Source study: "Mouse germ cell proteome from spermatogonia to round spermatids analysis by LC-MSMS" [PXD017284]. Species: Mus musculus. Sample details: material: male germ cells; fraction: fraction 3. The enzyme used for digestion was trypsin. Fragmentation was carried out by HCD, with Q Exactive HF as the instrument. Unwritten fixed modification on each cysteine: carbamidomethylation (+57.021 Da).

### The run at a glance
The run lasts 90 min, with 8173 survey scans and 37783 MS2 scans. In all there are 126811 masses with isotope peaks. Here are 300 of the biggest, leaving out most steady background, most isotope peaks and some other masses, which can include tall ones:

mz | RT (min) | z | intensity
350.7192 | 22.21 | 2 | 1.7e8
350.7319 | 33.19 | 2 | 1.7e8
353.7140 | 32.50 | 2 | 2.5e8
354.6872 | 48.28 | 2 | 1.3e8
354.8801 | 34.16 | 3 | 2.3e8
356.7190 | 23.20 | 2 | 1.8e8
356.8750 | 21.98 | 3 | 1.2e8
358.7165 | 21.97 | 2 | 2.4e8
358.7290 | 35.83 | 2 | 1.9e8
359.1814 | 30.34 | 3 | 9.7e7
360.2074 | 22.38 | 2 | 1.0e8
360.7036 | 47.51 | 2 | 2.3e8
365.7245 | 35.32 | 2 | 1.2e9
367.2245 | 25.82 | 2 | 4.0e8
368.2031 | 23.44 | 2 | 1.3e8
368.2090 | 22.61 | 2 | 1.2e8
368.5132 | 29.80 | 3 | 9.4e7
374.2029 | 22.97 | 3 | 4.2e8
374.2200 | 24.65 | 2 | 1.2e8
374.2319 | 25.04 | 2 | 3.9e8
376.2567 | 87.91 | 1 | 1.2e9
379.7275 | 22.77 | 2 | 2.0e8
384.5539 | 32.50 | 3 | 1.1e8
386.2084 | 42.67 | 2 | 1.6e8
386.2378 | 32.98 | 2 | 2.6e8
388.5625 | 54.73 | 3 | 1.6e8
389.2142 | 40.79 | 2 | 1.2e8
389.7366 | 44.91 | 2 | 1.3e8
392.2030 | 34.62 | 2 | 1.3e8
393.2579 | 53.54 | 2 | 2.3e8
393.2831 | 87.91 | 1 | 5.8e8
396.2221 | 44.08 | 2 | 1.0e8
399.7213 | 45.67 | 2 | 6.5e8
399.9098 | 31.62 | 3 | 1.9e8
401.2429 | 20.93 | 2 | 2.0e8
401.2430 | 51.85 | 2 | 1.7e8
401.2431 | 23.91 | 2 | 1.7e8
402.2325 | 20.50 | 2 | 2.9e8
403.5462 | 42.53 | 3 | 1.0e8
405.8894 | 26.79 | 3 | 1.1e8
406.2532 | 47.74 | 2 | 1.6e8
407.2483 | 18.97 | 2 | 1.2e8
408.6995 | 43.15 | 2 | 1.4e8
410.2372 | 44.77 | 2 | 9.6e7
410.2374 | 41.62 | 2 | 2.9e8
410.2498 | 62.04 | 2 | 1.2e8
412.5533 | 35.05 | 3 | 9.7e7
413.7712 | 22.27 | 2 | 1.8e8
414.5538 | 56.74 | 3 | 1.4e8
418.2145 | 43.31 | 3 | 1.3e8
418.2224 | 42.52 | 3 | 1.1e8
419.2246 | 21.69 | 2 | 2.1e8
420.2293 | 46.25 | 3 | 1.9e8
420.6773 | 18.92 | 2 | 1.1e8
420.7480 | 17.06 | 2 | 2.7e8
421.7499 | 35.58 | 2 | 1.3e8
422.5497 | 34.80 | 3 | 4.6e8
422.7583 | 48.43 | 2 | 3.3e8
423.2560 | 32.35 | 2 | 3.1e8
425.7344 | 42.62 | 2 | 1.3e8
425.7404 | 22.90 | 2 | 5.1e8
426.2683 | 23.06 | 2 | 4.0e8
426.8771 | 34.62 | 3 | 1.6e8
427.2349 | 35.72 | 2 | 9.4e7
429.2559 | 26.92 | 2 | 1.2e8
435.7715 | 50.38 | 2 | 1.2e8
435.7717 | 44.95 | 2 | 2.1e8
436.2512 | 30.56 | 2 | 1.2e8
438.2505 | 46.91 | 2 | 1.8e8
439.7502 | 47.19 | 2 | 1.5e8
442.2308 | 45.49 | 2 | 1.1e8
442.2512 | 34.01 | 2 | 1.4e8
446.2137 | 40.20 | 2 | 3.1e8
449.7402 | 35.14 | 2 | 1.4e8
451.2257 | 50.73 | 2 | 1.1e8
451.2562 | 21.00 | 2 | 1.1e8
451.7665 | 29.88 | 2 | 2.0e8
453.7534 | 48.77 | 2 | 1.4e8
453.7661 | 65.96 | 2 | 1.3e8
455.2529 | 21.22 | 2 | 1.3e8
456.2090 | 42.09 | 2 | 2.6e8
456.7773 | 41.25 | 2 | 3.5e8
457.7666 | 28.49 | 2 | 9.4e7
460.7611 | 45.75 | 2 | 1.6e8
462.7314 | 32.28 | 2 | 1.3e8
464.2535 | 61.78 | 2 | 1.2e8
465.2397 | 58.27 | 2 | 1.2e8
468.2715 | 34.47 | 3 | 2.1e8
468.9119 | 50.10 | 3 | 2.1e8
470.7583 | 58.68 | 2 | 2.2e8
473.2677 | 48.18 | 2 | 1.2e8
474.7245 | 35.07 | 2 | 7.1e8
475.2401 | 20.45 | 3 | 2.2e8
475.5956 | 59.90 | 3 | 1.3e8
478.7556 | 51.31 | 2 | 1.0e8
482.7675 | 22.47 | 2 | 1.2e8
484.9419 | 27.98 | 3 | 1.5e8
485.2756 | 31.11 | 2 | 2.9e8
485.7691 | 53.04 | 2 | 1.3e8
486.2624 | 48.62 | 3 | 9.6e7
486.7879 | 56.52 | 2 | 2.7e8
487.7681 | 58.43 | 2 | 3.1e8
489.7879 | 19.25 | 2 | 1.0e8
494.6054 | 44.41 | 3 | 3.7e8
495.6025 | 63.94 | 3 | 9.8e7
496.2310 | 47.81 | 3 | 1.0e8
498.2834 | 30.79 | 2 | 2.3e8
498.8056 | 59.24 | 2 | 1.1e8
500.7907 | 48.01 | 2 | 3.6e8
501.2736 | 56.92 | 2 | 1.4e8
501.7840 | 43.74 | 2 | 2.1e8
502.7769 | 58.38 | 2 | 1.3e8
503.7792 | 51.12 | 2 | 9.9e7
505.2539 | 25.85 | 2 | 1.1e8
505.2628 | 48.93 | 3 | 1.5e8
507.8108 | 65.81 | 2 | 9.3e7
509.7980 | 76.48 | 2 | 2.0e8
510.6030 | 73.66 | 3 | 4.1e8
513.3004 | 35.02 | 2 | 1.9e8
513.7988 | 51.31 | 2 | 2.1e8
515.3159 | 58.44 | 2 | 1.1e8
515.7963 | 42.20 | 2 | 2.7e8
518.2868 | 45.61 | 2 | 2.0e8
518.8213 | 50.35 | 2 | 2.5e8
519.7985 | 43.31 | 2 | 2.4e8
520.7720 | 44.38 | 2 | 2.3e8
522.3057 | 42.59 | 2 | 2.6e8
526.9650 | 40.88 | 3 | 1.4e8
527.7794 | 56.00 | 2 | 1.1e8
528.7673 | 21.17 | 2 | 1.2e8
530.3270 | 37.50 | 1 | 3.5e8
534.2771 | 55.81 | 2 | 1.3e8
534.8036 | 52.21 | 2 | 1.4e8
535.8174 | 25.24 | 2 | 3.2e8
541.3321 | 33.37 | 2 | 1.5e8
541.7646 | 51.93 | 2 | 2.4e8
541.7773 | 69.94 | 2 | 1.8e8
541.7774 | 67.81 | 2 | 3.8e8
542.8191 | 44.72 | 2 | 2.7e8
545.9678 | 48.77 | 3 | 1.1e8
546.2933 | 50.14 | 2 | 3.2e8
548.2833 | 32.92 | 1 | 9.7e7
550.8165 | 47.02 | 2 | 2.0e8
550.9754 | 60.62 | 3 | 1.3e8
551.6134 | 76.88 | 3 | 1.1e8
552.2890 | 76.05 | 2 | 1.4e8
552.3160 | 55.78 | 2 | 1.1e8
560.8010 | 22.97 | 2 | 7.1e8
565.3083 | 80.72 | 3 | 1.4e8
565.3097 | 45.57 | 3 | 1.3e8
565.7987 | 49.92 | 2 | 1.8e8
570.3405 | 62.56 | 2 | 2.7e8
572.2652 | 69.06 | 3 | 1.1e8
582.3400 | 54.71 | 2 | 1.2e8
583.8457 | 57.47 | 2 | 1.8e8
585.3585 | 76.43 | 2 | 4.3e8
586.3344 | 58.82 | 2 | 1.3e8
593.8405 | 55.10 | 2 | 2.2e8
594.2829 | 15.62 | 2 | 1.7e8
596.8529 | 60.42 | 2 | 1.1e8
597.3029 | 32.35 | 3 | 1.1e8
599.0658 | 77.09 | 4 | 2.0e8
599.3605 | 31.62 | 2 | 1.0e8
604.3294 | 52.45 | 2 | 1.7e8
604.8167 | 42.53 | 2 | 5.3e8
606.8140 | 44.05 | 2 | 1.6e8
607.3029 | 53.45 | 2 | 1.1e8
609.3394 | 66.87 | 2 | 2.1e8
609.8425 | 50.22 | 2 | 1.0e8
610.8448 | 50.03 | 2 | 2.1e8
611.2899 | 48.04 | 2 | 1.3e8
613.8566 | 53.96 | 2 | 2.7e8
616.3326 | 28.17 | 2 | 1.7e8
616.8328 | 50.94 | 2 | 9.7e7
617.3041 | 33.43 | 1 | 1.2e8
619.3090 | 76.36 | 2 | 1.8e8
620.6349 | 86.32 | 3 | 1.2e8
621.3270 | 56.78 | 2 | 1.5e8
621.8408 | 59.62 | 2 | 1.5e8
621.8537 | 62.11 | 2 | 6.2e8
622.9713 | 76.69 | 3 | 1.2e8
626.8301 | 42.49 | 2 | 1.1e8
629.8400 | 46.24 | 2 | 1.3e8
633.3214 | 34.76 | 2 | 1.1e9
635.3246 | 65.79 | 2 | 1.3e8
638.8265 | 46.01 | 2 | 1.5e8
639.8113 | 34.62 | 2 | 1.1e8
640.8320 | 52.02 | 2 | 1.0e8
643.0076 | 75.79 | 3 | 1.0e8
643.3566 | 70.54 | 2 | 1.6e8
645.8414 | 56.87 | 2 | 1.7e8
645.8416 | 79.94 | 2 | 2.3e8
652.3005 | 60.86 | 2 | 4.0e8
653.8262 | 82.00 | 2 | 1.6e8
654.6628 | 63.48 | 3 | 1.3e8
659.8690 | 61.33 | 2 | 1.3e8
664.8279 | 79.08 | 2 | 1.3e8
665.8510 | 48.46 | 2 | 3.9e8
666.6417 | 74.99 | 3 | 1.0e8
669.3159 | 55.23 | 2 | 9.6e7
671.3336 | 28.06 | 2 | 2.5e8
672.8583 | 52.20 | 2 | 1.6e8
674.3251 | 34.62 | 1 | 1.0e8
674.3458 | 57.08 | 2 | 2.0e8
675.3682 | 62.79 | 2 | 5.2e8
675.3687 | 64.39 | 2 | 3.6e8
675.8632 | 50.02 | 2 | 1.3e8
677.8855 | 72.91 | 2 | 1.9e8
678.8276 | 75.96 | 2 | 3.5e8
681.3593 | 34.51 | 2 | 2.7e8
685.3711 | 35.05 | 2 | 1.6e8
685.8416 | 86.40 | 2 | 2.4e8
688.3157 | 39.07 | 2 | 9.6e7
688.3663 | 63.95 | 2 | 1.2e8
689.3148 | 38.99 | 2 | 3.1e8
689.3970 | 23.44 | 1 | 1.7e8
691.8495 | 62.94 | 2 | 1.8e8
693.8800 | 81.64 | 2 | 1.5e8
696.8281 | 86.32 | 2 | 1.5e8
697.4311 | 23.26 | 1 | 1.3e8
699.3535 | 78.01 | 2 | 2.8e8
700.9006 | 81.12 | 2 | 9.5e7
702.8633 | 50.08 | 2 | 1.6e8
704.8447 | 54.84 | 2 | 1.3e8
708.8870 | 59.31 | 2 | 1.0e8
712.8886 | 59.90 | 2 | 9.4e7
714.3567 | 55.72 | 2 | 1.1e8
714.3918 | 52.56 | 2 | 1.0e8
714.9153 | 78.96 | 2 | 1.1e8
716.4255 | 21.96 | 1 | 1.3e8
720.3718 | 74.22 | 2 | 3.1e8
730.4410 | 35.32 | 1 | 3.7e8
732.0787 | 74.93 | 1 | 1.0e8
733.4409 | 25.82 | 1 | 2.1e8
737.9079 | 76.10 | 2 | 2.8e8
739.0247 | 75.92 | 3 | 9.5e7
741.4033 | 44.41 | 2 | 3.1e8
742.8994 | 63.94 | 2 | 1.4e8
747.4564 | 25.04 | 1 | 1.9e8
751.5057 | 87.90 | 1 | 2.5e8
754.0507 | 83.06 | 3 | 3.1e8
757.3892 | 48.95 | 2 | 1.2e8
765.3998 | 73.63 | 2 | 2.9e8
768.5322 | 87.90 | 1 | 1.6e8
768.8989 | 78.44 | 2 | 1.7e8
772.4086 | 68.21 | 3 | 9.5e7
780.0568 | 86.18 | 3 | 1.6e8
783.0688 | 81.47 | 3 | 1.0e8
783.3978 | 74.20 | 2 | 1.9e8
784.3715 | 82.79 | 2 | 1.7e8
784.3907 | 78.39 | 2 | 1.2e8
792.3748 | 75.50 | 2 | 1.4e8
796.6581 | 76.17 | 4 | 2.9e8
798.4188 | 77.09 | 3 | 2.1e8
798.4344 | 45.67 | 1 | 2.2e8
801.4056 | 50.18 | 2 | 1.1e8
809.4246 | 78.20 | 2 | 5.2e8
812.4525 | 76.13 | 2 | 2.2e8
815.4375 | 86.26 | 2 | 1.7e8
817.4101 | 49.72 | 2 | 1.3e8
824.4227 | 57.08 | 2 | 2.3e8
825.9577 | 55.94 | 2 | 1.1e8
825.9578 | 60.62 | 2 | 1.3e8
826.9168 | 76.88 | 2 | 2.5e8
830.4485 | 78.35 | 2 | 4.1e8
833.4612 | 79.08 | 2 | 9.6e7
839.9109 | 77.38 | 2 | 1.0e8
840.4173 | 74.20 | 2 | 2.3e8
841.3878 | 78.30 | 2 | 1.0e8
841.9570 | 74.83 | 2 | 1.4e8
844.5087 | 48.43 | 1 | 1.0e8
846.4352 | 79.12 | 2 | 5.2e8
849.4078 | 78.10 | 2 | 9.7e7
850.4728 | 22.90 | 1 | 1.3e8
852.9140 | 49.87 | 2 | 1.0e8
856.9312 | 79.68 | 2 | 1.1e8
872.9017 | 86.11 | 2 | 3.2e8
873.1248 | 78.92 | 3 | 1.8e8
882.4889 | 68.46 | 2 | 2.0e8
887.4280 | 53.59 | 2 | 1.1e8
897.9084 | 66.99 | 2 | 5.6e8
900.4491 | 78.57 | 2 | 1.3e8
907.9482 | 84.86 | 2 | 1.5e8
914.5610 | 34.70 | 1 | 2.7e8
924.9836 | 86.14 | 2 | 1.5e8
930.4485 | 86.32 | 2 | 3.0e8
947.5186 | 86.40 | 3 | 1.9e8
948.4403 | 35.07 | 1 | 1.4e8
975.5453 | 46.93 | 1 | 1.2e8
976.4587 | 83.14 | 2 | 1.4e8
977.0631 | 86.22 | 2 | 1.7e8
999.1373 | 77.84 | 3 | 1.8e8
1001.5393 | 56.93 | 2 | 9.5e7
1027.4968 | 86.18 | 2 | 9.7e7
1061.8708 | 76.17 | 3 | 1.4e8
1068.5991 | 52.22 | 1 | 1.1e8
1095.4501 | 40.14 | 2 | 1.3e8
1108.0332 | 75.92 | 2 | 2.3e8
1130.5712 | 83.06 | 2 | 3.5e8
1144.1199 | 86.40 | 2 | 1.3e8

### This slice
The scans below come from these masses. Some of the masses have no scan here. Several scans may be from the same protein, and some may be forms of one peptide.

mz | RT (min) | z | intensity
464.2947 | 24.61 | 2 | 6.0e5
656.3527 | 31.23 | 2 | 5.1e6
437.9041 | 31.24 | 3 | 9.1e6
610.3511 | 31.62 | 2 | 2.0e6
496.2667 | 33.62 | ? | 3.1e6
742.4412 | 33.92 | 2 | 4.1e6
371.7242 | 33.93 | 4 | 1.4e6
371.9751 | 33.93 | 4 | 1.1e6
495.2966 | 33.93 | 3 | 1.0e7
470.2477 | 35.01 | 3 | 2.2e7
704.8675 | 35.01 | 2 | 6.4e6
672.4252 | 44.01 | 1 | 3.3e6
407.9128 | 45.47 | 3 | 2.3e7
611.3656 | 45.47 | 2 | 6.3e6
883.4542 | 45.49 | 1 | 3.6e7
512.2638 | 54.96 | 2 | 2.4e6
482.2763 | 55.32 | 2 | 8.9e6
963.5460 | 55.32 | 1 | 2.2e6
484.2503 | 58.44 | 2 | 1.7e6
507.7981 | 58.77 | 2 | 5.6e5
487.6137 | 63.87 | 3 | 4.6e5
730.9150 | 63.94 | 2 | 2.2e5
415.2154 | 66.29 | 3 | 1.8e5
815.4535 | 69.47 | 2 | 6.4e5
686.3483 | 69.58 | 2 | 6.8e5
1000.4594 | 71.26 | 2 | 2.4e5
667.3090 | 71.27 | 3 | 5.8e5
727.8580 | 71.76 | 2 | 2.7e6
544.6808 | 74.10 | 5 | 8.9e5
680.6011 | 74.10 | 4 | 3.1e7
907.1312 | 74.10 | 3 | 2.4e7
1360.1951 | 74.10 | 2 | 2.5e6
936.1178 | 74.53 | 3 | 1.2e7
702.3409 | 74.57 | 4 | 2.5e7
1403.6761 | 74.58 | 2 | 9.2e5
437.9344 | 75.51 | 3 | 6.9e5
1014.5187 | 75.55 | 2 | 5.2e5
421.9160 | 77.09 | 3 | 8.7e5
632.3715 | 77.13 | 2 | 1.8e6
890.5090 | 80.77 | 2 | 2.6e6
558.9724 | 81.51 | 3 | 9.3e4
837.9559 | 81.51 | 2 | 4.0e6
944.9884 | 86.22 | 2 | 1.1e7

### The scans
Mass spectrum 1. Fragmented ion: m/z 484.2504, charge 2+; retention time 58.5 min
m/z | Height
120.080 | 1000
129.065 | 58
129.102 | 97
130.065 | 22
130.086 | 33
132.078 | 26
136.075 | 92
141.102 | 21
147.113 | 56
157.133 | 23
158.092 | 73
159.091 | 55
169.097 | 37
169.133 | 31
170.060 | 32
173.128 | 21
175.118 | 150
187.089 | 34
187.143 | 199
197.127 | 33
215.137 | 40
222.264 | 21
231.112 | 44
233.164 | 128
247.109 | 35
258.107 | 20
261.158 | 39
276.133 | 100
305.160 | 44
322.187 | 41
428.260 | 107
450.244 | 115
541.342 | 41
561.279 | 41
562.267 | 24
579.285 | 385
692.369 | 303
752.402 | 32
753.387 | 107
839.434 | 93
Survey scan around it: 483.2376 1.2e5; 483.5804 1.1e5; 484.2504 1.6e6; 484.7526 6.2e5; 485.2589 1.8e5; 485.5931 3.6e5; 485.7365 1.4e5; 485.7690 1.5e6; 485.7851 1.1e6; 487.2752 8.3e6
Top candidate: GAFLEQFR (secure)
Source protein: Tubulin gamma-2 chain (Tubg2, Q8VCK3)
Assignments:
120.08,F immonium
129.07,b2
158.09,y1-NH3
175.12,y1
233.16,int FL-CO
258.11,int EQ
261.16,int FL
276.13,b3
305.16,y2-NH3
322.19,y2
450.24,y3
561.28,y4-H2O
579.29,y4
692.37,y5
839.43,y6

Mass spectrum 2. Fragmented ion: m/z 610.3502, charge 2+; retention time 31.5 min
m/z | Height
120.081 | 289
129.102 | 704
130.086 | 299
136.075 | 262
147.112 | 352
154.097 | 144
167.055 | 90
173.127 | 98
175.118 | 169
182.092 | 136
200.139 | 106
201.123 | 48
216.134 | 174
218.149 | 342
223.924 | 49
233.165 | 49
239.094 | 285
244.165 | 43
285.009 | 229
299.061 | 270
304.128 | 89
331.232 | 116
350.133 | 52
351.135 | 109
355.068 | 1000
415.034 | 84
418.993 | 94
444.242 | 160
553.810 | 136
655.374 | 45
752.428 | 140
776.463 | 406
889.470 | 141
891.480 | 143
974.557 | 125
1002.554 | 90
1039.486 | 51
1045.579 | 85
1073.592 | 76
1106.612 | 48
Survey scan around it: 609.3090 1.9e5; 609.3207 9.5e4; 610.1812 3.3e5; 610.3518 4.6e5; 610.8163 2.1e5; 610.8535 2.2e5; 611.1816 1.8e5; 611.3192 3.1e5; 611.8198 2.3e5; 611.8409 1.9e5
Top candidate: none found

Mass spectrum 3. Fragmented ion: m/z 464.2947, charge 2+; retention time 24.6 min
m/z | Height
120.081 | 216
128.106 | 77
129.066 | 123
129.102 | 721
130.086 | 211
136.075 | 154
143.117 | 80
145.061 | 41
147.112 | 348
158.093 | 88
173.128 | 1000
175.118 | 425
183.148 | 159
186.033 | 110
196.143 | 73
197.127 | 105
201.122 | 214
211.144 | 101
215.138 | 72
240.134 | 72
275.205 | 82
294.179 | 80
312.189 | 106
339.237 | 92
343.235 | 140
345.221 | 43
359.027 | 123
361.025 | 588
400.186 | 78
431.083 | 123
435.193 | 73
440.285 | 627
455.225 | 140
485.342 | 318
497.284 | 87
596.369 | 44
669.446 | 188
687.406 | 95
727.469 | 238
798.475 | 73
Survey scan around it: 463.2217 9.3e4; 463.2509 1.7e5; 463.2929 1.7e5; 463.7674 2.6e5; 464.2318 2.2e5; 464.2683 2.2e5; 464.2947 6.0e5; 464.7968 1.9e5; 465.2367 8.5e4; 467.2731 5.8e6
Top candidate: TVIEPLKK (favoured)
Source protein: Bridging integrator 3 (Bin3, Q9JI08), if the peptide is right
Assignments:
129.10,y1-H2O
130.09,y1-NH3
147.11,y1
173.13,a2
201.12,b2
275.21,y2
339.24,int PLK
485.34,y4
596.37,y5-H2O
727.47,y6

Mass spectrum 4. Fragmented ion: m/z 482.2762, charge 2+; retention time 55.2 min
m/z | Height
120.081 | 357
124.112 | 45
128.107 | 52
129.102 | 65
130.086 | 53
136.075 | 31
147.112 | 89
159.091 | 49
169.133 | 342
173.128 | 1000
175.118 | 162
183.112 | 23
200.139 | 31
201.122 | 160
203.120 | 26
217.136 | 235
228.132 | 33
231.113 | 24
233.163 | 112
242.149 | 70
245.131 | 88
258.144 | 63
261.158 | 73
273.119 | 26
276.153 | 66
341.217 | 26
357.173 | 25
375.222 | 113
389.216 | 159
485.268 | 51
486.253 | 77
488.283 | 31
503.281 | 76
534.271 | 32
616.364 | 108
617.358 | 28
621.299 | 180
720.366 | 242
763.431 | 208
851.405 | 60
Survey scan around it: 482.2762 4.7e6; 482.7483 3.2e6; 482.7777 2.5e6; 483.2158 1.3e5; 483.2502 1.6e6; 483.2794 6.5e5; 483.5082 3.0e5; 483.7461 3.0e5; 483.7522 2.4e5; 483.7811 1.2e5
Top candidate: SLFLQVEK (secure)
Source protein: E3 ubiquitin-protein ligase TRIM71 (Trim71, Q1PSW8)
Assignments:
120.08,F immonium
129.10,y1-H2O
130.09,y1-NH3
147.11,y1
173.13,a2
183.11,b2-H2O
200.14,int QV-CO
201.12,b2
228.13,int QV
233.16,int LF-CO
242.15,int LQ
258.14,y2-H2O
261.16,int LF
276.15,y2
341.22,int LQV
357.17,int QVE
375.22,y3
389.22,int FLQ
485.27,y4-H2O
486.25,y4-NH3
488.28,int FLQV
503.28,y4
616.36,y5
763.43,y6

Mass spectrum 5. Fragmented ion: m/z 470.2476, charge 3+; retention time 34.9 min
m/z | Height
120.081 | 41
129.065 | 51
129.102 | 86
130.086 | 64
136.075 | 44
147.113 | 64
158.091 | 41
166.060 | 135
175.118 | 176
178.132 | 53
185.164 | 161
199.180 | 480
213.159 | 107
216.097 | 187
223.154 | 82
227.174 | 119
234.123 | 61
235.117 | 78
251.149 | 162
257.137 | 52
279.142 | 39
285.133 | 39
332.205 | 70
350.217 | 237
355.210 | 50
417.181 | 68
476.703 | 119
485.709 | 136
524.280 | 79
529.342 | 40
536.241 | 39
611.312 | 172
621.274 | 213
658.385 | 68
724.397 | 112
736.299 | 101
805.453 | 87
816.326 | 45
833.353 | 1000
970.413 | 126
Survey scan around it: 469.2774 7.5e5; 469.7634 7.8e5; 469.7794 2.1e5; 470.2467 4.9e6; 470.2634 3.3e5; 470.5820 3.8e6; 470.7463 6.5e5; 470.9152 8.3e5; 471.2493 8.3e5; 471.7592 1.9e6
Top candidate: LLVIHPDCQSAR (secure)
Source protein: E3 ubiquitin-protein ligase TRIM71 (Trim71, Q1PSW8)
Assignments:
158.09,y1-NH3
175.12,y1
185.16,int LV-CO
199.18,a2
213.16,int LV
216.10,int QS
223.15,int IH-CO
227.17,b2
235.12,int HP
251.15,int IH
350.22,int VIH
417.18,y7++
476.70,y8-H2O++
485.71,y8++
621.27,y5
736.30,y6
816.33,y7-NH3
833.35,y7
970.41,y8

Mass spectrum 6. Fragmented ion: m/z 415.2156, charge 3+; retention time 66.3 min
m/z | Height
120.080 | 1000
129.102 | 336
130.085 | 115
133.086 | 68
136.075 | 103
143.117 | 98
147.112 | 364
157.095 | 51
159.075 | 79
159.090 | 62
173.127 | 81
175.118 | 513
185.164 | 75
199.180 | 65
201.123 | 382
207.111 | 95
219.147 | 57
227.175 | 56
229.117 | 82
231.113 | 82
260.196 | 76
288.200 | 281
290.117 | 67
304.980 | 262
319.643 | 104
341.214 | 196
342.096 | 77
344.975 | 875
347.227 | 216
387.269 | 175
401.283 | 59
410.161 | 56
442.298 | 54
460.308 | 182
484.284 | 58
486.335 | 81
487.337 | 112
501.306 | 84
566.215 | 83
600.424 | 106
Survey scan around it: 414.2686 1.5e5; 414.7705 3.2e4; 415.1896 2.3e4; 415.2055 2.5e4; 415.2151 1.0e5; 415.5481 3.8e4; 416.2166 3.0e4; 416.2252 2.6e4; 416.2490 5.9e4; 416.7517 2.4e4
Top candidate: none found

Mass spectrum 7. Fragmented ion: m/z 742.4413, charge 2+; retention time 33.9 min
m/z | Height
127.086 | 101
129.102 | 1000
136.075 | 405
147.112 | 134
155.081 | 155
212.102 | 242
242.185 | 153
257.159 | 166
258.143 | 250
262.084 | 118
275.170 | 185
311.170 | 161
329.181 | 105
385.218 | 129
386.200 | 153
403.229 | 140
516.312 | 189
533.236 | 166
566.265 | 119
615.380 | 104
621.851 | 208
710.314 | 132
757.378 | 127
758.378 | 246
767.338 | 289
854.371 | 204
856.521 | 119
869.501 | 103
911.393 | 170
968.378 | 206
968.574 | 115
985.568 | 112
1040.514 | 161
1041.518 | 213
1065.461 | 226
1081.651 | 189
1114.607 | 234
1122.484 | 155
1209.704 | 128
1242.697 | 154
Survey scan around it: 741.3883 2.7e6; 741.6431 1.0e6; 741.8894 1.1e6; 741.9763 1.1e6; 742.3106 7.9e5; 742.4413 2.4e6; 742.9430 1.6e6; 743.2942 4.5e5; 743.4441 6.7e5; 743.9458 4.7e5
Top candidate: KLKEEIQVLQQK (secure)
Source protein: Ubiquitin carboxyl-terminal hydrolase 28 (Usp28, Q5I043)
Assignments:
129.10,y1-H2O
147.11,y1
242.19,b2
257.16,y2-H2O
258.14,y2-NH3
275.17,y2
385.22,y3-H2O
386.20,y3-NH3
403.23,y3
516.31,y4
615.38,y5
621.85,y10++
856.52,y7
869.50,b7
968.57,b8
985.57,y8
1081.65,b9
1114.61,y9
1209.70,b10
1242.70,y10

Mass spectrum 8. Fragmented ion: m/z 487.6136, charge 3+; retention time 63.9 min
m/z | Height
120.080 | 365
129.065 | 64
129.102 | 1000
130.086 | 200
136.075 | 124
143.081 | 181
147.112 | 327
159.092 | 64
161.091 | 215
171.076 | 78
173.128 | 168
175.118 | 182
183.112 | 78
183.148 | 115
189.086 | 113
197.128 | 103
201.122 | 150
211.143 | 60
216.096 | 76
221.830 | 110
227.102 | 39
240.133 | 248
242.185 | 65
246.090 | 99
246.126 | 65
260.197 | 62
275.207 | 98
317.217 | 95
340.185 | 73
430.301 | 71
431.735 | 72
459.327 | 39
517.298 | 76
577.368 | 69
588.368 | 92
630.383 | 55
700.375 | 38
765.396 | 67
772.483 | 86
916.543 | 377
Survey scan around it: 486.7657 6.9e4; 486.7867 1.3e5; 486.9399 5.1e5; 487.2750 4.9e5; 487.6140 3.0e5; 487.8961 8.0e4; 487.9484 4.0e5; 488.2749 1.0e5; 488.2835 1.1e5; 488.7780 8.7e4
Top candidate: STVEKPELFLGLK (secure)
Source protein: Zinc finger, C3H1-type containing (Zfc3h1, B2RT41)
Assignments:
120.08,F immonium
129.10,y1-H2O
130.09,y1-NH3
147.11,y1
161.09,a2
171.08,b2-H2O
189.09,b2
242.19,y2-H2O
260.20,y2
317.22,y3
340.19,int PEL
430.30,y4
577.37,y5
916.54,y8

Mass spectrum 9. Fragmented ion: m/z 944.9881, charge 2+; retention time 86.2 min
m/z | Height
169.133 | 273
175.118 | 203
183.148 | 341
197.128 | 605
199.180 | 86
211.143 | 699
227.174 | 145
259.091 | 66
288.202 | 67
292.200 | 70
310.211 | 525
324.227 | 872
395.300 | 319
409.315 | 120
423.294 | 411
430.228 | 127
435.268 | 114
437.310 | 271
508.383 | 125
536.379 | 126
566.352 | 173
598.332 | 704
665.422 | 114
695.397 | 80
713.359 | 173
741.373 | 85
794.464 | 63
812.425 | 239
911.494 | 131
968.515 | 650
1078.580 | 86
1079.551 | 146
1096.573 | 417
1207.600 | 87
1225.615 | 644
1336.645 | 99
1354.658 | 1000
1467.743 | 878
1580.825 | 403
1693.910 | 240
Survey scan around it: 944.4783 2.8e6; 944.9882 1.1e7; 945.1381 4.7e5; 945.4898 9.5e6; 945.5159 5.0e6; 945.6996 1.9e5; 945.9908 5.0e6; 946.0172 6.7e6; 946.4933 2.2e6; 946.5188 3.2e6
Top candidate: DIAENLQLCLGEFLPR isolated at M+1 (outside chance)
Source protein: Ubiquitin carboxyl-terminal hydrolase 28 (Usp28, Q5I043), if the peptide is right
Assignments:
175.12,y1

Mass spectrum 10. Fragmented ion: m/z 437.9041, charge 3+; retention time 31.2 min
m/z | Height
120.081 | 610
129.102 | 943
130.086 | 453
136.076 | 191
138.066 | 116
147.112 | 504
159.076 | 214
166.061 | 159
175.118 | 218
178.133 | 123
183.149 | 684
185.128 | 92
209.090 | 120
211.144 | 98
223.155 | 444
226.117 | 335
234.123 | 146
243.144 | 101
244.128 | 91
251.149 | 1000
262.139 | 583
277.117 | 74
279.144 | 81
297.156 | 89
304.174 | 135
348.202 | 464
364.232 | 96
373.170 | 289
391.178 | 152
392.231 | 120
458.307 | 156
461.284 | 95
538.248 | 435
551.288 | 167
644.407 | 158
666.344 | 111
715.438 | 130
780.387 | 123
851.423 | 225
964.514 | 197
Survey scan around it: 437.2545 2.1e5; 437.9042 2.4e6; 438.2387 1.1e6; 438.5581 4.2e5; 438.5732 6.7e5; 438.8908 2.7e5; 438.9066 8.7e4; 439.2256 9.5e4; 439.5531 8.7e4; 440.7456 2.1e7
Top candidate: PLHLANKFEDK (secure)
Source protein: Protein disulfide-isomerase A3 (Pdia3, P27773)
Assignments:
120.08,F immonium
129.10,y1-H2O
130.09,y1-NH3
147.11,y1
183.15,a2
185.13,int LA
211.14,b2
223.16,int LH-CO
243.14,int NK
244.13,y2-H2O
251.15,int LH
262.14,y2
277.12,int FE
348.20,b3
364.23,int LHL
373.17,y3-H2O
391.18,y3
461.28,b4
538.25,y4
551.29,y9++
666.34,y5
780.39,y6
851.42,y7
964.51,y8

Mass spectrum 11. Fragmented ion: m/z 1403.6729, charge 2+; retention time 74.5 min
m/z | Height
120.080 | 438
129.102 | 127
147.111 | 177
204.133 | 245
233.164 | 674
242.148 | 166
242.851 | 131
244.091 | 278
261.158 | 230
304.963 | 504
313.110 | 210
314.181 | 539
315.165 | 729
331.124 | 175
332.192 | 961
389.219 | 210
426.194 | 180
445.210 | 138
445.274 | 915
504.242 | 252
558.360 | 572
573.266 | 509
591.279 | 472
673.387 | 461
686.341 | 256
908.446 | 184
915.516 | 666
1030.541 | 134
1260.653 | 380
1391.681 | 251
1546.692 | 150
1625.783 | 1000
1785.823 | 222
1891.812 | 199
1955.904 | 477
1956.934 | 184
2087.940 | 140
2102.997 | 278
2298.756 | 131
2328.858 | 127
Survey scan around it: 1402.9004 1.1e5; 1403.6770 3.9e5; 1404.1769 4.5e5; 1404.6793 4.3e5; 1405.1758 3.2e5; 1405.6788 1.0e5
Top candidate: FIQDSIFGLCPHMTEDNKDLIQGK (secure)
Source protein: Protein disulfide-isomerase A3 (Pdia3, P27773)
Assignments:
120.08,F immonium
129.10,y1-H2O
147.11,y1
204.13,y2
233.16,a2
242.15,int IQ
244.09,int QD
261.16,b2
313.11,int QDS-H2O
314.18,y3-H2O
315.17,y3-NH3
331.12,int QDS
332.19,y3
389.22,b3
445.27,y4
504.24,b4
558.36,y5
573.27,b5-H2O
591.28,b5
673.39,y6
686.34,b6-H2O
908.45,b8
915.52,y8
1030.54,y9
1260.65,y11
1391.68,y12
1546.69,b13
1625.78,y14
1785.82,y15
1891.81,b16
1955.90,y17
2103.00,y18

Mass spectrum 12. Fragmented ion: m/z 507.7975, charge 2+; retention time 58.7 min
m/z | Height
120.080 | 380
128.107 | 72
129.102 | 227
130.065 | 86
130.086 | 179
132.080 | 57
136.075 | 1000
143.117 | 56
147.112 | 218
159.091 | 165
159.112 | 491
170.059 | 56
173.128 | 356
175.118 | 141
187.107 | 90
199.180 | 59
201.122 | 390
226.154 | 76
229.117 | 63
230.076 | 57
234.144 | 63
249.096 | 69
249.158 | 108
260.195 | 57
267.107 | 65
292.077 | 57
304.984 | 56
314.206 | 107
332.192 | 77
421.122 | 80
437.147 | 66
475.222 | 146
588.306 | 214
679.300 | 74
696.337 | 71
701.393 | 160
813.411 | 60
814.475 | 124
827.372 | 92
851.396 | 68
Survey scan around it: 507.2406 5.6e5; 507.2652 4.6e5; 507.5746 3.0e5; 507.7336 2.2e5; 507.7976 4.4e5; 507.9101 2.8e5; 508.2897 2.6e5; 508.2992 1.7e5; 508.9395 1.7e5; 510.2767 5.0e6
Top candidate: SLLLLGNER (secure)
Source protein: tRNA (guanosine(18)-2'-O)-methyltransferase TARBP1 (Tarbp1, E9Q368)
Assignments:
173.13,a2
175.12,y1
201.12,b2
314.21,b3
475.22,y4
588.31,y5
701.39,y6
814.48,y7

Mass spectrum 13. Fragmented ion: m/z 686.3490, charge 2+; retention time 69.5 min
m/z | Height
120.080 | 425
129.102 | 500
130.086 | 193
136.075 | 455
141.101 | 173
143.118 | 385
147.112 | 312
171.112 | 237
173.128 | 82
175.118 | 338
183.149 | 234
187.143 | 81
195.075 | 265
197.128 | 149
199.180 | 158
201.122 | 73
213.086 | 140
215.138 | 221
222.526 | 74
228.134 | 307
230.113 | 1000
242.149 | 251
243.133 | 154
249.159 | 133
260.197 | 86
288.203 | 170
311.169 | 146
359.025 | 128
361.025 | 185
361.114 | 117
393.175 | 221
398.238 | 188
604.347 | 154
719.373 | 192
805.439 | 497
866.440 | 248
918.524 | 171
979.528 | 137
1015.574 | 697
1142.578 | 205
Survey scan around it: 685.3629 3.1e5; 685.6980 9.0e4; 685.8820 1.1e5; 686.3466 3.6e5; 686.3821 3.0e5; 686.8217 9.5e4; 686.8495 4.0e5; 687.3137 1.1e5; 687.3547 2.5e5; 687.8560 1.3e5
Top candidate: TQYIFN(deam)NMVLK (probable)
Source protein: Alpha-mannosidase 2 (Man2a1, P27046)
Assignments:
120.08,F immonium
129.10,y1-H2O
130.09,y1-NH3
136.08,Y immonium
147.11,y1
213.09,b2-NH3
230.11,b2
260.20,y2
361.11,int N(deam)NM
393.18,b3
604.35,y5
719.37,y6
866.44,y7
979.53,y8
1142.58,y9

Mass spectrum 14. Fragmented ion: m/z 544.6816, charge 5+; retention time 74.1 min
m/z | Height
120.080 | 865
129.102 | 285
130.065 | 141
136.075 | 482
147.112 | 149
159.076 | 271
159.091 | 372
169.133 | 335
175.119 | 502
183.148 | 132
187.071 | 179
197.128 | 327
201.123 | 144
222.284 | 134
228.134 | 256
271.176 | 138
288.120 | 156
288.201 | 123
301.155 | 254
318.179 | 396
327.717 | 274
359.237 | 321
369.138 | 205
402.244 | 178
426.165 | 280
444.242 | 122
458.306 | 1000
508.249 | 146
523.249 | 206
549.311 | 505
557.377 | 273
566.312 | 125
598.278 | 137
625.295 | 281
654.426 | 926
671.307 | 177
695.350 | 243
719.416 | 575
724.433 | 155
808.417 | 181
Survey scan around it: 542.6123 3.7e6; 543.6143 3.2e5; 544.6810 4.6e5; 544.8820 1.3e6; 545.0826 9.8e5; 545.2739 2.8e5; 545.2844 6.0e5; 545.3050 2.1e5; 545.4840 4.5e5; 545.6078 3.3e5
Top candidate: KTFSHELSDFGLESTTGEVPVVAIR (probable)
Source protein: Protein disulfide-isomerase A3 (Pdia3, P27773)
Assignments:
120.08,F immonium
159.08,int TG
169.13,int VP-CO
175.12,y1
187.07,int GE
197.13,int VP
201.12,int LS
271.18,y2-NH3
288.12,int TGE
288.20,y2
301.16,b5++
318.18,int FGL
327.72,y6++
359.24,y3
458.31,y4
523.25,b9++
557.38,y5
625.30,b11++
654.43,y6

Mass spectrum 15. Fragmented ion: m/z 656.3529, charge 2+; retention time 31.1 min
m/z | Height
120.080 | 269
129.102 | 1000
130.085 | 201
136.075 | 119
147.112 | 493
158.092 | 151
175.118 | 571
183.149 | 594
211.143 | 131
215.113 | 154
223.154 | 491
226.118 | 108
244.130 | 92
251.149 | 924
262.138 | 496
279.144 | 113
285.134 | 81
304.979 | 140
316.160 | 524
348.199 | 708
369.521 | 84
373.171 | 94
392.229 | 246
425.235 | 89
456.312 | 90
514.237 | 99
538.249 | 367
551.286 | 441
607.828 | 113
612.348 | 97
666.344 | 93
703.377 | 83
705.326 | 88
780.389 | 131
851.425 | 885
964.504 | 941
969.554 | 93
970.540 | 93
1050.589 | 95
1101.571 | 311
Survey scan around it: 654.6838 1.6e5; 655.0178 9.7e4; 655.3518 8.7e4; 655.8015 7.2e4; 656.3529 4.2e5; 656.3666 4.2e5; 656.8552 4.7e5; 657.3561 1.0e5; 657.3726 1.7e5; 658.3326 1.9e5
Same neutral mass as scan 10, in a different charge state and at about the same time. The peaks in common include scan 10's y1, y2, y4, y5, y6, y7, y8 and y9++.
Top candidate: PLHLANKFEDK (secure)
Source protein: Protein disulfide-isomerase A3 (Pdia3, P27773)
Assignments:
120.08,F immonium
129.10,y1-H2O
130.09,y1-NH3
147.11,y1
183.15,a2
211.14,b2
223.15,int LH-CO
244.13,y2-H2O
251.15,int LH
262.14,y2
348.20,b3
373.17,y3-H2O
538.25,y4
551.29,y9++
607.83,y10++
666.34,y5
780.39,y6
851.43,y7
964.50,y8
1050.59,b9
1101.57,y9

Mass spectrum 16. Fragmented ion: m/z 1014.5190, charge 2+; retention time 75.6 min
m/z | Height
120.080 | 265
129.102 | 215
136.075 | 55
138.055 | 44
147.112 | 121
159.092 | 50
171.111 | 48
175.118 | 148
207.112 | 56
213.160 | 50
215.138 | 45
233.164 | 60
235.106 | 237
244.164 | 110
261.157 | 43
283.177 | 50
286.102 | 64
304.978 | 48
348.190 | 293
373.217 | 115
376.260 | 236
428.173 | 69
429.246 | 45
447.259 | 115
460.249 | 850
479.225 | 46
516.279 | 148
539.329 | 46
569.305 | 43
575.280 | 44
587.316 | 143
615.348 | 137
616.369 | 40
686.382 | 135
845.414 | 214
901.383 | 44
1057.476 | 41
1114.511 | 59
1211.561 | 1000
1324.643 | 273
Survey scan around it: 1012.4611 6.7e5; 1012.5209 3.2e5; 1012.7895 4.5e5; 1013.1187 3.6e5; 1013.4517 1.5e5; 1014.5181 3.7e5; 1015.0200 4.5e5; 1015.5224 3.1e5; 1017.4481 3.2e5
Top candidate: SFLVASVLPGPDGNVN(deam)SPTR (secure)
Source protein: Pogo transposable element with ZNF domain (Pogz, Q8BZH4)
Assignments:
120.08,F immonium
171.11,int VA
175.12,y1
207.11,a2
213.16,int LV
233.16,int FL-CO
235.11,b2
261.16,int FL
348.19,b3
373.22,y3
429.25,b4-H2O
447.26,b4
460.25,y4
575.28,y5
587.32,b6-H2O
686.38,b7-H2O
845.41,y8
1057.48,y10
1114.51,y11
1211.56,y12
1324.64,y13

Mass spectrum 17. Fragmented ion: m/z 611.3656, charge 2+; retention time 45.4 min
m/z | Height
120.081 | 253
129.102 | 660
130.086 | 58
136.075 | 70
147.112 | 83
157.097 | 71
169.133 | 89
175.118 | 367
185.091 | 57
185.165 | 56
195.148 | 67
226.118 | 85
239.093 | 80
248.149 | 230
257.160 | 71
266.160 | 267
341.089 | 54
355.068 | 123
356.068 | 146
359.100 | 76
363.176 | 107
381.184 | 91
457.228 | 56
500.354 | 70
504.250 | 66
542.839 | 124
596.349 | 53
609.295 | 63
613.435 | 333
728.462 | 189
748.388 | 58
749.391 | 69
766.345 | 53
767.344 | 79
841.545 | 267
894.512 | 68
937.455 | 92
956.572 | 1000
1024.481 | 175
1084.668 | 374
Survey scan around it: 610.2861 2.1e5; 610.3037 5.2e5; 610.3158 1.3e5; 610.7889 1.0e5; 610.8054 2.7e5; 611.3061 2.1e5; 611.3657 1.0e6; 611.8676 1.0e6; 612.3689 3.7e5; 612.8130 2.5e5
Top candidate: HKDIDILIVR (secure)
Source protein: Isocitrate dehydrogenase [NAD] subunit gamma 1, mitochondrial (Idh3g, P70404)
Assignments:
175.12,y1
248.15,b2-H2O
257.16,y2-NH3
266.16,b2
363.18,b3-H2O
381.18,b3
457.23,int DIDI
500.35,y4
542.84,y9++
609.30,b5
613.44,y5
728.46,y6
841.55,y7
956.57,y8
1084.67,y9

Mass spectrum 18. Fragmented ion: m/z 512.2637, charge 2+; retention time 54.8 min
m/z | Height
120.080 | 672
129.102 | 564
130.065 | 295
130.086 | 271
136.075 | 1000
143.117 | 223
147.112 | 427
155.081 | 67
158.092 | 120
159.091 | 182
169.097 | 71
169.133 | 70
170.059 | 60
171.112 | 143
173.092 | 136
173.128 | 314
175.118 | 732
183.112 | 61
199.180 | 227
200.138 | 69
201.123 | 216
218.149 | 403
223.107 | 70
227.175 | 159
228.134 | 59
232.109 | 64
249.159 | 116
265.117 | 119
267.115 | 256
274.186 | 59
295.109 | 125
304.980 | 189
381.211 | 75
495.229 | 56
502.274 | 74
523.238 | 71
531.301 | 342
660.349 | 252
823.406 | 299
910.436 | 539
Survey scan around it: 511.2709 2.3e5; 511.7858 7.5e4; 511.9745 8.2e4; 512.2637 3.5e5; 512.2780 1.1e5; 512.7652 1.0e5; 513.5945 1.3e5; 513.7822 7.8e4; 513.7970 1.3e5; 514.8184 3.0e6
Top candidate: ISYEWAVR (secure)
Source protein: Pogo transposable element with ZNF domain (Pogz, Q8BZH4)
Assignments:
136.08,Y immonium
143.12,int AV-CO
158.09,y1-NH3
159.09,W immonium
171.11,int AV
173.13,a2
175.12,y1
183.11,b2-H2O
201.12,b2
274.19,y2
531.30,y4
660.35,y5
823.41,y6
910.44,y7

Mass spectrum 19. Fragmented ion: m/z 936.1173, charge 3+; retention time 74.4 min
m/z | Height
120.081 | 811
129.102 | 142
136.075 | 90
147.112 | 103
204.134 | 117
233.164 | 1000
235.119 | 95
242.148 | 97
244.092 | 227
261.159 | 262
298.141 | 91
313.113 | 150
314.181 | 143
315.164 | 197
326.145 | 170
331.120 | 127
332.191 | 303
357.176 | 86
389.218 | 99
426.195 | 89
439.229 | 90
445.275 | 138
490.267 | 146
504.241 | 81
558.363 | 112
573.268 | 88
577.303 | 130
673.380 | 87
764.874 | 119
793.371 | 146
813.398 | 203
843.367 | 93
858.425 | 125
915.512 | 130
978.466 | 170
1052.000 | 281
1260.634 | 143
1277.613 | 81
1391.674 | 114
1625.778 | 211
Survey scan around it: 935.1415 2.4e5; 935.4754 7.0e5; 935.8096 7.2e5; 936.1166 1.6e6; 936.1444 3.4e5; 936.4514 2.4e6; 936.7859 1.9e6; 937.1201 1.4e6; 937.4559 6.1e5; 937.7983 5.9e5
The same neutral mass as scan 11, at another charge and at about the same time. Recurring here: scan 11's y3, y4, y5, y6, y8, y11, y12 and y14.
Top candidate: FIQDSIFGLCPHMTEDNKDLIQGK (secure)
Source protein: Protein disulfide-isomerase A3 (Pdia3, P27773)
Assignments:
120.08,F immonium
129.10,y1-H2O
147.11,y1
204.13,y2
233.16,a2
235.12,int PH
242.15,int IQ
244.09,int QD
261.16,b2
313.11,int QDS-H2O
314.18,y3-H2O
315.16,y3-NH3
331.12,int QDS
332.19,y3
357.18,int IQD
389.22,b3
445.28,y4
504.24,b4
558.36,y5
573.27,b5-H2O
673.38,y6
764.87,y13++
813.40,y14++
915.51,y8
978.47,y17++
1052.00,y18++
1260.63,y11
1391.67,y12
1625.78,y14

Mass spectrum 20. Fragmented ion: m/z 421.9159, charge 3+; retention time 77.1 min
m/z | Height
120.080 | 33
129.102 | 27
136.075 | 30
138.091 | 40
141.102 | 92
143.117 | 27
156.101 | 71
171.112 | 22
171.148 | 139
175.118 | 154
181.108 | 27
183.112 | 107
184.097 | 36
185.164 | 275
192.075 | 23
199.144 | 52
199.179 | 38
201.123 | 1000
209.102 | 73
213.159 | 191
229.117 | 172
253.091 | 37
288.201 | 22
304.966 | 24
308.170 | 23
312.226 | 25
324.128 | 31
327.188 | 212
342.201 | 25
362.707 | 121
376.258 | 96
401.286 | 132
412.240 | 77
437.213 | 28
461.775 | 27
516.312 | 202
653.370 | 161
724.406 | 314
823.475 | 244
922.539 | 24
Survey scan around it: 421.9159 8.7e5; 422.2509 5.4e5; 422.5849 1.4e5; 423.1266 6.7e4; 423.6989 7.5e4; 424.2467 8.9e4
Top candidate: DLLVVAHDLIR (secure)
Source protein: Protein FAM118A (Fam118a, Q91YN1)
Assignments:
143.12,int VA-CO
171.11,int VA
171.15,int VV-CO
175.12,y1
181.11,int AH-CO
185.16,int LV-CO
199.14,int VV
201.12,a2
209.10,int AH
213.16,int LV
229.12,b2
253.09,int HD
288.20,y2
308.17,int VAH
312.23,int LVV
324.13,int AHD
327.19,y5++
342.20,b3
362.71,y6++
401.29,y3
412.24,y7++
437.21,int AHDL
461.78,y8++
516.31,y4
653.37,y5
724.41,y6
823.48,y7
922.54,y8

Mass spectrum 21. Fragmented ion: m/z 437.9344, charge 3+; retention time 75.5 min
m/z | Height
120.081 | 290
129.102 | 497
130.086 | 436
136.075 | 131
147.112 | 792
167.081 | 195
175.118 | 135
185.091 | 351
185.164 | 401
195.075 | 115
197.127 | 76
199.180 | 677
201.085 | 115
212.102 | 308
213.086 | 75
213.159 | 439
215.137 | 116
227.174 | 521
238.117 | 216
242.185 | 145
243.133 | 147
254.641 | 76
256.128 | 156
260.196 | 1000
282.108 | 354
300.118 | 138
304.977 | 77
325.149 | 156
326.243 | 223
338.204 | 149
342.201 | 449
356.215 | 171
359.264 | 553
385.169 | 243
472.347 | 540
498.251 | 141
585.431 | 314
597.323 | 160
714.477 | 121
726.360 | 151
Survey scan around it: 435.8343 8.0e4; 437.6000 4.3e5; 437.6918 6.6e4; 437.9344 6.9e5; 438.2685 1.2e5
Top candidate: LLDPSAEIIVLK isolated at M+1 (secure)
Source protein: Ubiquitin carboxyl-terminal hydrolase 28 (Usp28, Q5I043)
Assignments:
129.10,y1-H2O
130.09,y1-NH3
147.11,y1
167.08,int PS-H2O
185.09,int PS
185.16,int IV-CO
199.18,a2
201.09,int AE
213.09,int DP
213.16,int IV
215.14,int EI-CO
227.17,b2
238.12,int PSA-H2O
242.19,y2-H2O
243.13,int EI
256.13,int PSA
260.20,y2
282.11,int DPS-H2O
300.12,int DPS
326.24,int IIV
338.20,int EII-H2O
342.20,b3
356.22,int EII
359.26,y3
385.17,int PSAE
472.35,y4
498.25,int PSAEI
585.43,y5
597.32,b6
714.48,y6
726.36,b7

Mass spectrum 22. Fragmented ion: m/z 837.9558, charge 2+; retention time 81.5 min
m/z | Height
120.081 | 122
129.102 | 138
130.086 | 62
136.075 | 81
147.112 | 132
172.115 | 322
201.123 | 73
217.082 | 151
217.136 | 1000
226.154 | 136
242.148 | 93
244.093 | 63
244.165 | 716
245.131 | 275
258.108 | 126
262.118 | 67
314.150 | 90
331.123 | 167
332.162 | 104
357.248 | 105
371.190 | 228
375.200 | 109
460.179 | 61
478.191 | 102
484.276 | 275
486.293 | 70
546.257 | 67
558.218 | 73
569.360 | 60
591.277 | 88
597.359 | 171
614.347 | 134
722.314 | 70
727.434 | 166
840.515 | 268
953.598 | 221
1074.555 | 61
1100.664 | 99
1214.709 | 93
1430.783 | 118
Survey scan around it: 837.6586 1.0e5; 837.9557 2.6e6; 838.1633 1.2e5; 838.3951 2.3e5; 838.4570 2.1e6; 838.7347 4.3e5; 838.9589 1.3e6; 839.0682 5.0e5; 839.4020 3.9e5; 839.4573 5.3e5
Top candidate: MLSENFILLQEIPK (secure)
Source protein: DNA-directed RNA polymerase III subunit RPC3 (Polr3c, Q9D483)
Assignments:
120.08,F immonium
129.10,y1-H2O
130.09,y1-NH3
147.11,y1
201.12,int LS
217.08,int SE
217.14,a2
226.15,y2-H2O
242.15,int LQ
244.09,int EN
244.17,y2
245.13,b2
258.11,int QE
262.12,int NF
314.15,b3-H2O
331.12,int SEN
332.16,b3
357.25,y3
371.19,int LQE
375.20,int NFI
478.19,int SENF
484.28,int LLQE
486.29,y4
558.22,b5-NH3
614.35,y5
722.31,b6
727.43,y6
840.52,y7
953.60,y8
1100.66,y9
1214.71,y10
1430.78,y12

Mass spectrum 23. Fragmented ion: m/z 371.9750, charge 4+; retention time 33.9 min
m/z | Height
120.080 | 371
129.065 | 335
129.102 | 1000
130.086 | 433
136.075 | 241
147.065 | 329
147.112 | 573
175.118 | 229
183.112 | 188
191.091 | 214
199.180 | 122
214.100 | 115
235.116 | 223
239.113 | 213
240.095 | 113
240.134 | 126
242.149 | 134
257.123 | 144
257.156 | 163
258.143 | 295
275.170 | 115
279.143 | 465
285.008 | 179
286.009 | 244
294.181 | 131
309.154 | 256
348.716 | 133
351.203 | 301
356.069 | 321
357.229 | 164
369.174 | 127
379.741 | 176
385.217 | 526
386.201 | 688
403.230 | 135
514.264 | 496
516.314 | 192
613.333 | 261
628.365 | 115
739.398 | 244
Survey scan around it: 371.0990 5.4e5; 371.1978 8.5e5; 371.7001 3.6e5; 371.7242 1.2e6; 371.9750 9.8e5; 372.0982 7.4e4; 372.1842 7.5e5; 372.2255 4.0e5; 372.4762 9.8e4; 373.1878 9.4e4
Top candidate: KLKEEIQVLQQK isolated at M+1 (probable)
Source protein: Ubiquitin carboxyl-terminal hydrolase 28 (Usp28, Q5I043)
Assignments:
129.10,y1-H2O
130.09,y1-NH3
147.11,y1
258.14,y2-NH3
275.17,y2
385.22,y3-H2O
386.20,y3-NH3
403.23,y3
516.31,y4
613.33,y10-NH3++
628.37,b5

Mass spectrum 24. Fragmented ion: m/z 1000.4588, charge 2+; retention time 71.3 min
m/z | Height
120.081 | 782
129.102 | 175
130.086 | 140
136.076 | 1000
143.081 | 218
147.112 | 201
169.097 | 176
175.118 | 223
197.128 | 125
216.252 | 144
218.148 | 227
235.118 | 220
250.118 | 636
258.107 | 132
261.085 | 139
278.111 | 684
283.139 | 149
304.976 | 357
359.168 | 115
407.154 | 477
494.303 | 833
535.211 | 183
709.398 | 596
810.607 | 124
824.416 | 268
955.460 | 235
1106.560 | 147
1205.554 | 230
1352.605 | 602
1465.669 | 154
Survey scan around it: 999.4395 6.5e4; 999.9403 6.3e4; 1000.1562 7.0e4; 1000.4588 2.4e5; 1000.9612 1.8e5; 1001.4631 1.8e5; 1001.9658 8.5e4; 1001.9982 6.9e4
Top candidate: NYEQLFSYMN(deam)SQPHLK (secure)
Source protein: Alpha-mannosidase 2 (Man2a1, P27046)
Assignments:
120.08,F immonium
129.10,y1-H2O
130.09,y1-NH3
136.08,Y immonium
147.11,y1
235.12,int PH
250.12,a2
258.11,int EQ
261.09,b2-NH3
278.11,b2
407.15,b3
494.30,y4
535.21,b4
709.40,y6
824.42,y7
955.46,y8
1205.55,y10
1352.61,y11

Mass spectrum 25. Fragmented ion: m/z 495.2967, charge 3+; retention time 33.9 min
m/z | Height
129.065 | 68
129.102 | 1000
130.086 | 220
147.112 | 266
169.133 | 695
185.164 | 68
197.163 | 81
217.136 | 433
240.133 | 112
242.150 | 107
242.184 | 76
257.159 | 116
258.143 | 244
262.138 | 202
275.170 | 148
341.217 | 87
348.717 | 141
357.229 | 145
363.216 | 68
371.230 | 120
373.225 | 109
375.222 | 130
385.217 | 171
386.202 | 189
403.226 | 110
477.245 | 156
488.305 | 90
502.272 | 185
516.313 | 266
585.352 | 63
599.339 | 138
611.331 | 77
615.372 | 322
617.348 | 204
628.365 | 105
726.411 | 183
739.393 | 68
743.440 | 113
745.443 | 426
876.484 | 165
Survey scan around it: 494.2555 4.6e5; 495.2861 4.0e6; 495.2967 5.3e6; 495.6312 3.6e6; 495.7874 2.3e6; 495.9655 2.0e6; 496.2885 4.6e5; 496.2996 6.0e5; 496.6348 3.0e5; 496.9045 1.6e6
The same neutral mass as scan 7, at another charge and at about the same time. Shared peaks include that scan's b2, y1, y2, y3, y4 and y5.
Top candidate: KLKEEIQVLQQK (secure)
Source protein: Ubiquitin carboxyl-terminal hydrolase 28 (Usp28, Q5I043)
Assignments:
129.10,y1-H2O
130.09,y1-NH3
147.11,y1
242.18,b2
257.16,y2-H2O
258.14,y2-NH3
275.17,y2
341.22,int IQV
371.23,b6++
385.22,y3-H2O
386.20,y3-NH3
403.23,y3
516.31,y4
611.33,b5-NH3
615.37,y5
628.37,b5
726.41,y6-NH3
743.44,y6
Looks chimeric with: LMKEILDK (2+), giving y2 262.14, b3 373.23, y3 375.22, y4 488.31, y5 617.35, y6 745.44, y7 876.48

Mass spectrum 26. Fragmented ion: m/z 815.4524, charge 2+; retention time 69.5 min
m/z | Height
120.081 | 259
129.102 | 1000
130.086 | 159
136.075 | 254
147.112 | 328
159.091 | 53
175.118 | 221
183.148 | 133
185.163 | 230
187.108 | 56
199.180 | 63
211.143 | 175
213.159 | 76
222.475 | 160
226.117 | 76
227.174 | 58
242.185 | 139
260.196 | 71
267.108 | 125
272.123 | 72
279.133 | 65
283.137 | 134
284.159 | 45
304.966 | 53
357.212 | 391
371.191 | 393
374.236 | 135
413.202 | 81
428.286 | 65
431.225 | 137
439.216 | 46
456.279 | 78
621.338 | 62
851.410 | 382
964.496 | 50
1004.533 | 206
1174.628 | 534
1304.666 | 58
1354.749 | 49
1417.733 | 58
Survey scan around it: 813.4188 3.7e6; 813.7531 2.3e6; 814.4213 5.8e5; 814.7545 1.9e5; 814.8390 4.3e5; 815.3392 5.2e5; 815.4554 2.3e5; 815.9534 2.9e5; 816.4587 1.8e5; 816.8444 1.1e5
Top candidate: LKDVPLLPSLDYEK (secure)
Source protein: LisH domain-containing protein ARMC9 (Armc9, Q9D2I5)
Assignments:
129.10,y1-H2O
130.09,y1-NH3
136.08,Y immonium
147.11,y1
242.19,b2
357.21,b3
413.20,int PSLD
428.29,a4
439.22,y3
456.28,b4
851.41,y7
964.50,y8
1174.63,y10
1354.75,b12

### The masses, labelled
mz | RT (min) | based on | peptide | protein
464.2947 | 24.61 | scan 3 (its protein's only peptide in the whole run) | TVIEPLKK (uncertain) | Bin3, if the peptide is right (rests on one peptide)
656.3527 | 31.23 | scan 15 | PLHLANKFEDK | Pdia3
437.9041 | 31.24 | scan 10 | PLHLANKFEDK | Pdia3
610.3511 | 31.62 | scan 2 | no label | -
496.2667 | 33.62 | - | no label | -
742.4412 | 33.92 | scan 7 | KLKEEIQVLQQK | Usp28
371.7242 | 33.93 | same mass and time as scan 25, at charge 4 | KLKEEIQVLQQK | Usp28
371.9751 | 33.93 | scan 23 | KLKEEIQVLQQK isolated at M+1 | Usp28
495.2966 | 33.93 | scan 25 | KLKEEIQVLQQK | Usp28
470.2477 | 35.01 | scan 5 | LLVIHPDCQSAR | Trim71
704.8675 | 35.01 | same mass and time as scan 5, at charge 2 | LLVIHPDCQSAR | Trim71
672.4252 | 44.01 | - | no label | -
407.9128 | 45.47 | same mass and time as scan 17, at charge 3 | HKDIDILIVR | Idh3g
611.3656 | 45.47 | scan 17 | HKDIDILIVR | Idh3g
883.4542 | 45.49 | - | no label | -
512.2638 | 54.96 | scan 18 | ISYEWAVR | Pogz
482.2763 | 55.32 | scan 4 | SLFLQVEK | Trim71
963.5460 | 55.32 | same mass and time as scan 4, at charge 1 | SLFLQVEK | Trim71
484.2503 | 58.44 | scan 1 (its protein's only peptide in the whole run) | GAFLEQFR | Tubg2 (rests on one peptide)
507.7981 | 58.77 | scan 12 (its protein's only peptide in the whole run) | SLLLLGNER | Tarbp1 (rests on one peptide)
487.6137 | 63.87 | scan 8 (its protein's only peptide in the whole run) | STVEKPELFLGLK | Zfc3h1 (rests on one peptide)
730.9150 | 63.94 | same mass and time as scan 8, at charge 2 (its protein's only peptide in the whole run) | STVEKPELFLGLK | Zfc3h1 (rests on one peptide)
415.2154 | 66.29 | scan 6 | no label | -
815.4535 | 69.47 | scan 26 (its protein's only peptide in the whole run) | LKDVPLLPSLDYEK | Armc9 (rests on one peptide)
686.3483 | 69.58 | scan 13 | TQYIFN(deam)NMVLK | Man2a1
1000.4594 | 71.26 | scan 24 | NYEQLFSYMN(deam)SQPHLK | Man2a1
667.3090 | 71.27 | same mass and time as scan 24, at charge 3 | NYEQLFSYMN(deam)SQPHLK | Man2a1
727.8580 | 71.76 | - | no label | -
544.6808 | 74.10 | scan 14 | KTFSHELSDFGLESTTGEVPVVAIR | Pdia3
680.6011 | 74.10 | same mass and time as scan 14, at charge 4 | KTFSHELSDFGLESTTGEVPVVAIR | Pdia3
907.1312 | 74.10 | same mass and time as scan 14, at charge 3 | KTFSHELSDFGLESTTGEVPVVAIR | Pdia3
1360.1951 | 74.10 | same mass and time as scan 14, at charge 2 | KTFSHELSDFGLESTTGEVPVVAIR | Pdia3
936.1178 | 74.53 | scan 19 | FIQDSIFGLCPHMTEDNKDLIQGK | Pdia3
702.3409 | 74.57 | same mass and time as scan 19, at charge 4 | FIQDSIFGLCPHMTEDNKDLIQGK | Pdia3
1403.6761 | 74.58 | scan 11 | FIQDSIFGLCPHMTEDNKDLIQGK | Pdia3
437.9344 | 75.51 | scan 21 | LLDPSAEIIVLK isolated at M+1 | Usp28
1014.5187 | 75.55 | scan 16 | SFLVASVLPGPDGNVN(deam)SPTR | Pogz
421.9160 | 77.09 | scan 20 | DLLVVAHDLIR | Fam118a
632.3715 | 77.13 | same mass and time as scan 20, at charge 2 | DLLVVAHDLIR | Fam118a
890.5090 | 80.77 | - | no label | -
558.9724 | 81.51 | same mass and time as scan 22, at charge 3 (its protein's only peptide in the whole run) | MLSENFILLQEIPK | Polr3c (rests on one peptide)
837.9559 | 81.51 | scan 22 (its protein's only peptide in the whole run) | MLSENFILLQEIPK | Polr3c (rests on one peptide)
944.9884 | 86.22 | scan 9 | DIAENLQLCLGEFLPR isolated at M+1 (only a guess) | Usp28, if the peptide is right

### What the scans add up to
- Scans 4 and 5: 2 peptides of E3 ubiquitin-protein ligase TRIM71 (Trim71, Q1PSW8). These scans cover residues 383-390 and 758-769 of its 855 residues.
- Scans 7, 21, 23 and 25: 2 peptides of Ubiquitin carboxyl-terminal hydrolase 28 (Usp28, Q5I043). These scans cover residues 415-426 and 1007-1018 of its 1051 residues. Scan 9 may belong here too.
- Scans 10, 11, 14, 15 and 19: 3 peptides of Protein disulfide-isomerase A3 (Pdia3, P27773). These scans cover residues 208-218, 235-258 and 305-329 of its 505 residues.
- Scans 13 and 24: 2 peptides of Alpha-mannosidase 2 (Man2a1, P27046). These scans cover residues 191-201 and 440-455 of its 1150 residues.
- Scans 16 and 18: 2 peptides of Pogo transposable element with ZNF domain (Pogz, Q8BZH4). These scans cover residues 1063-1070 and 1318-1337 of its 1409 residues.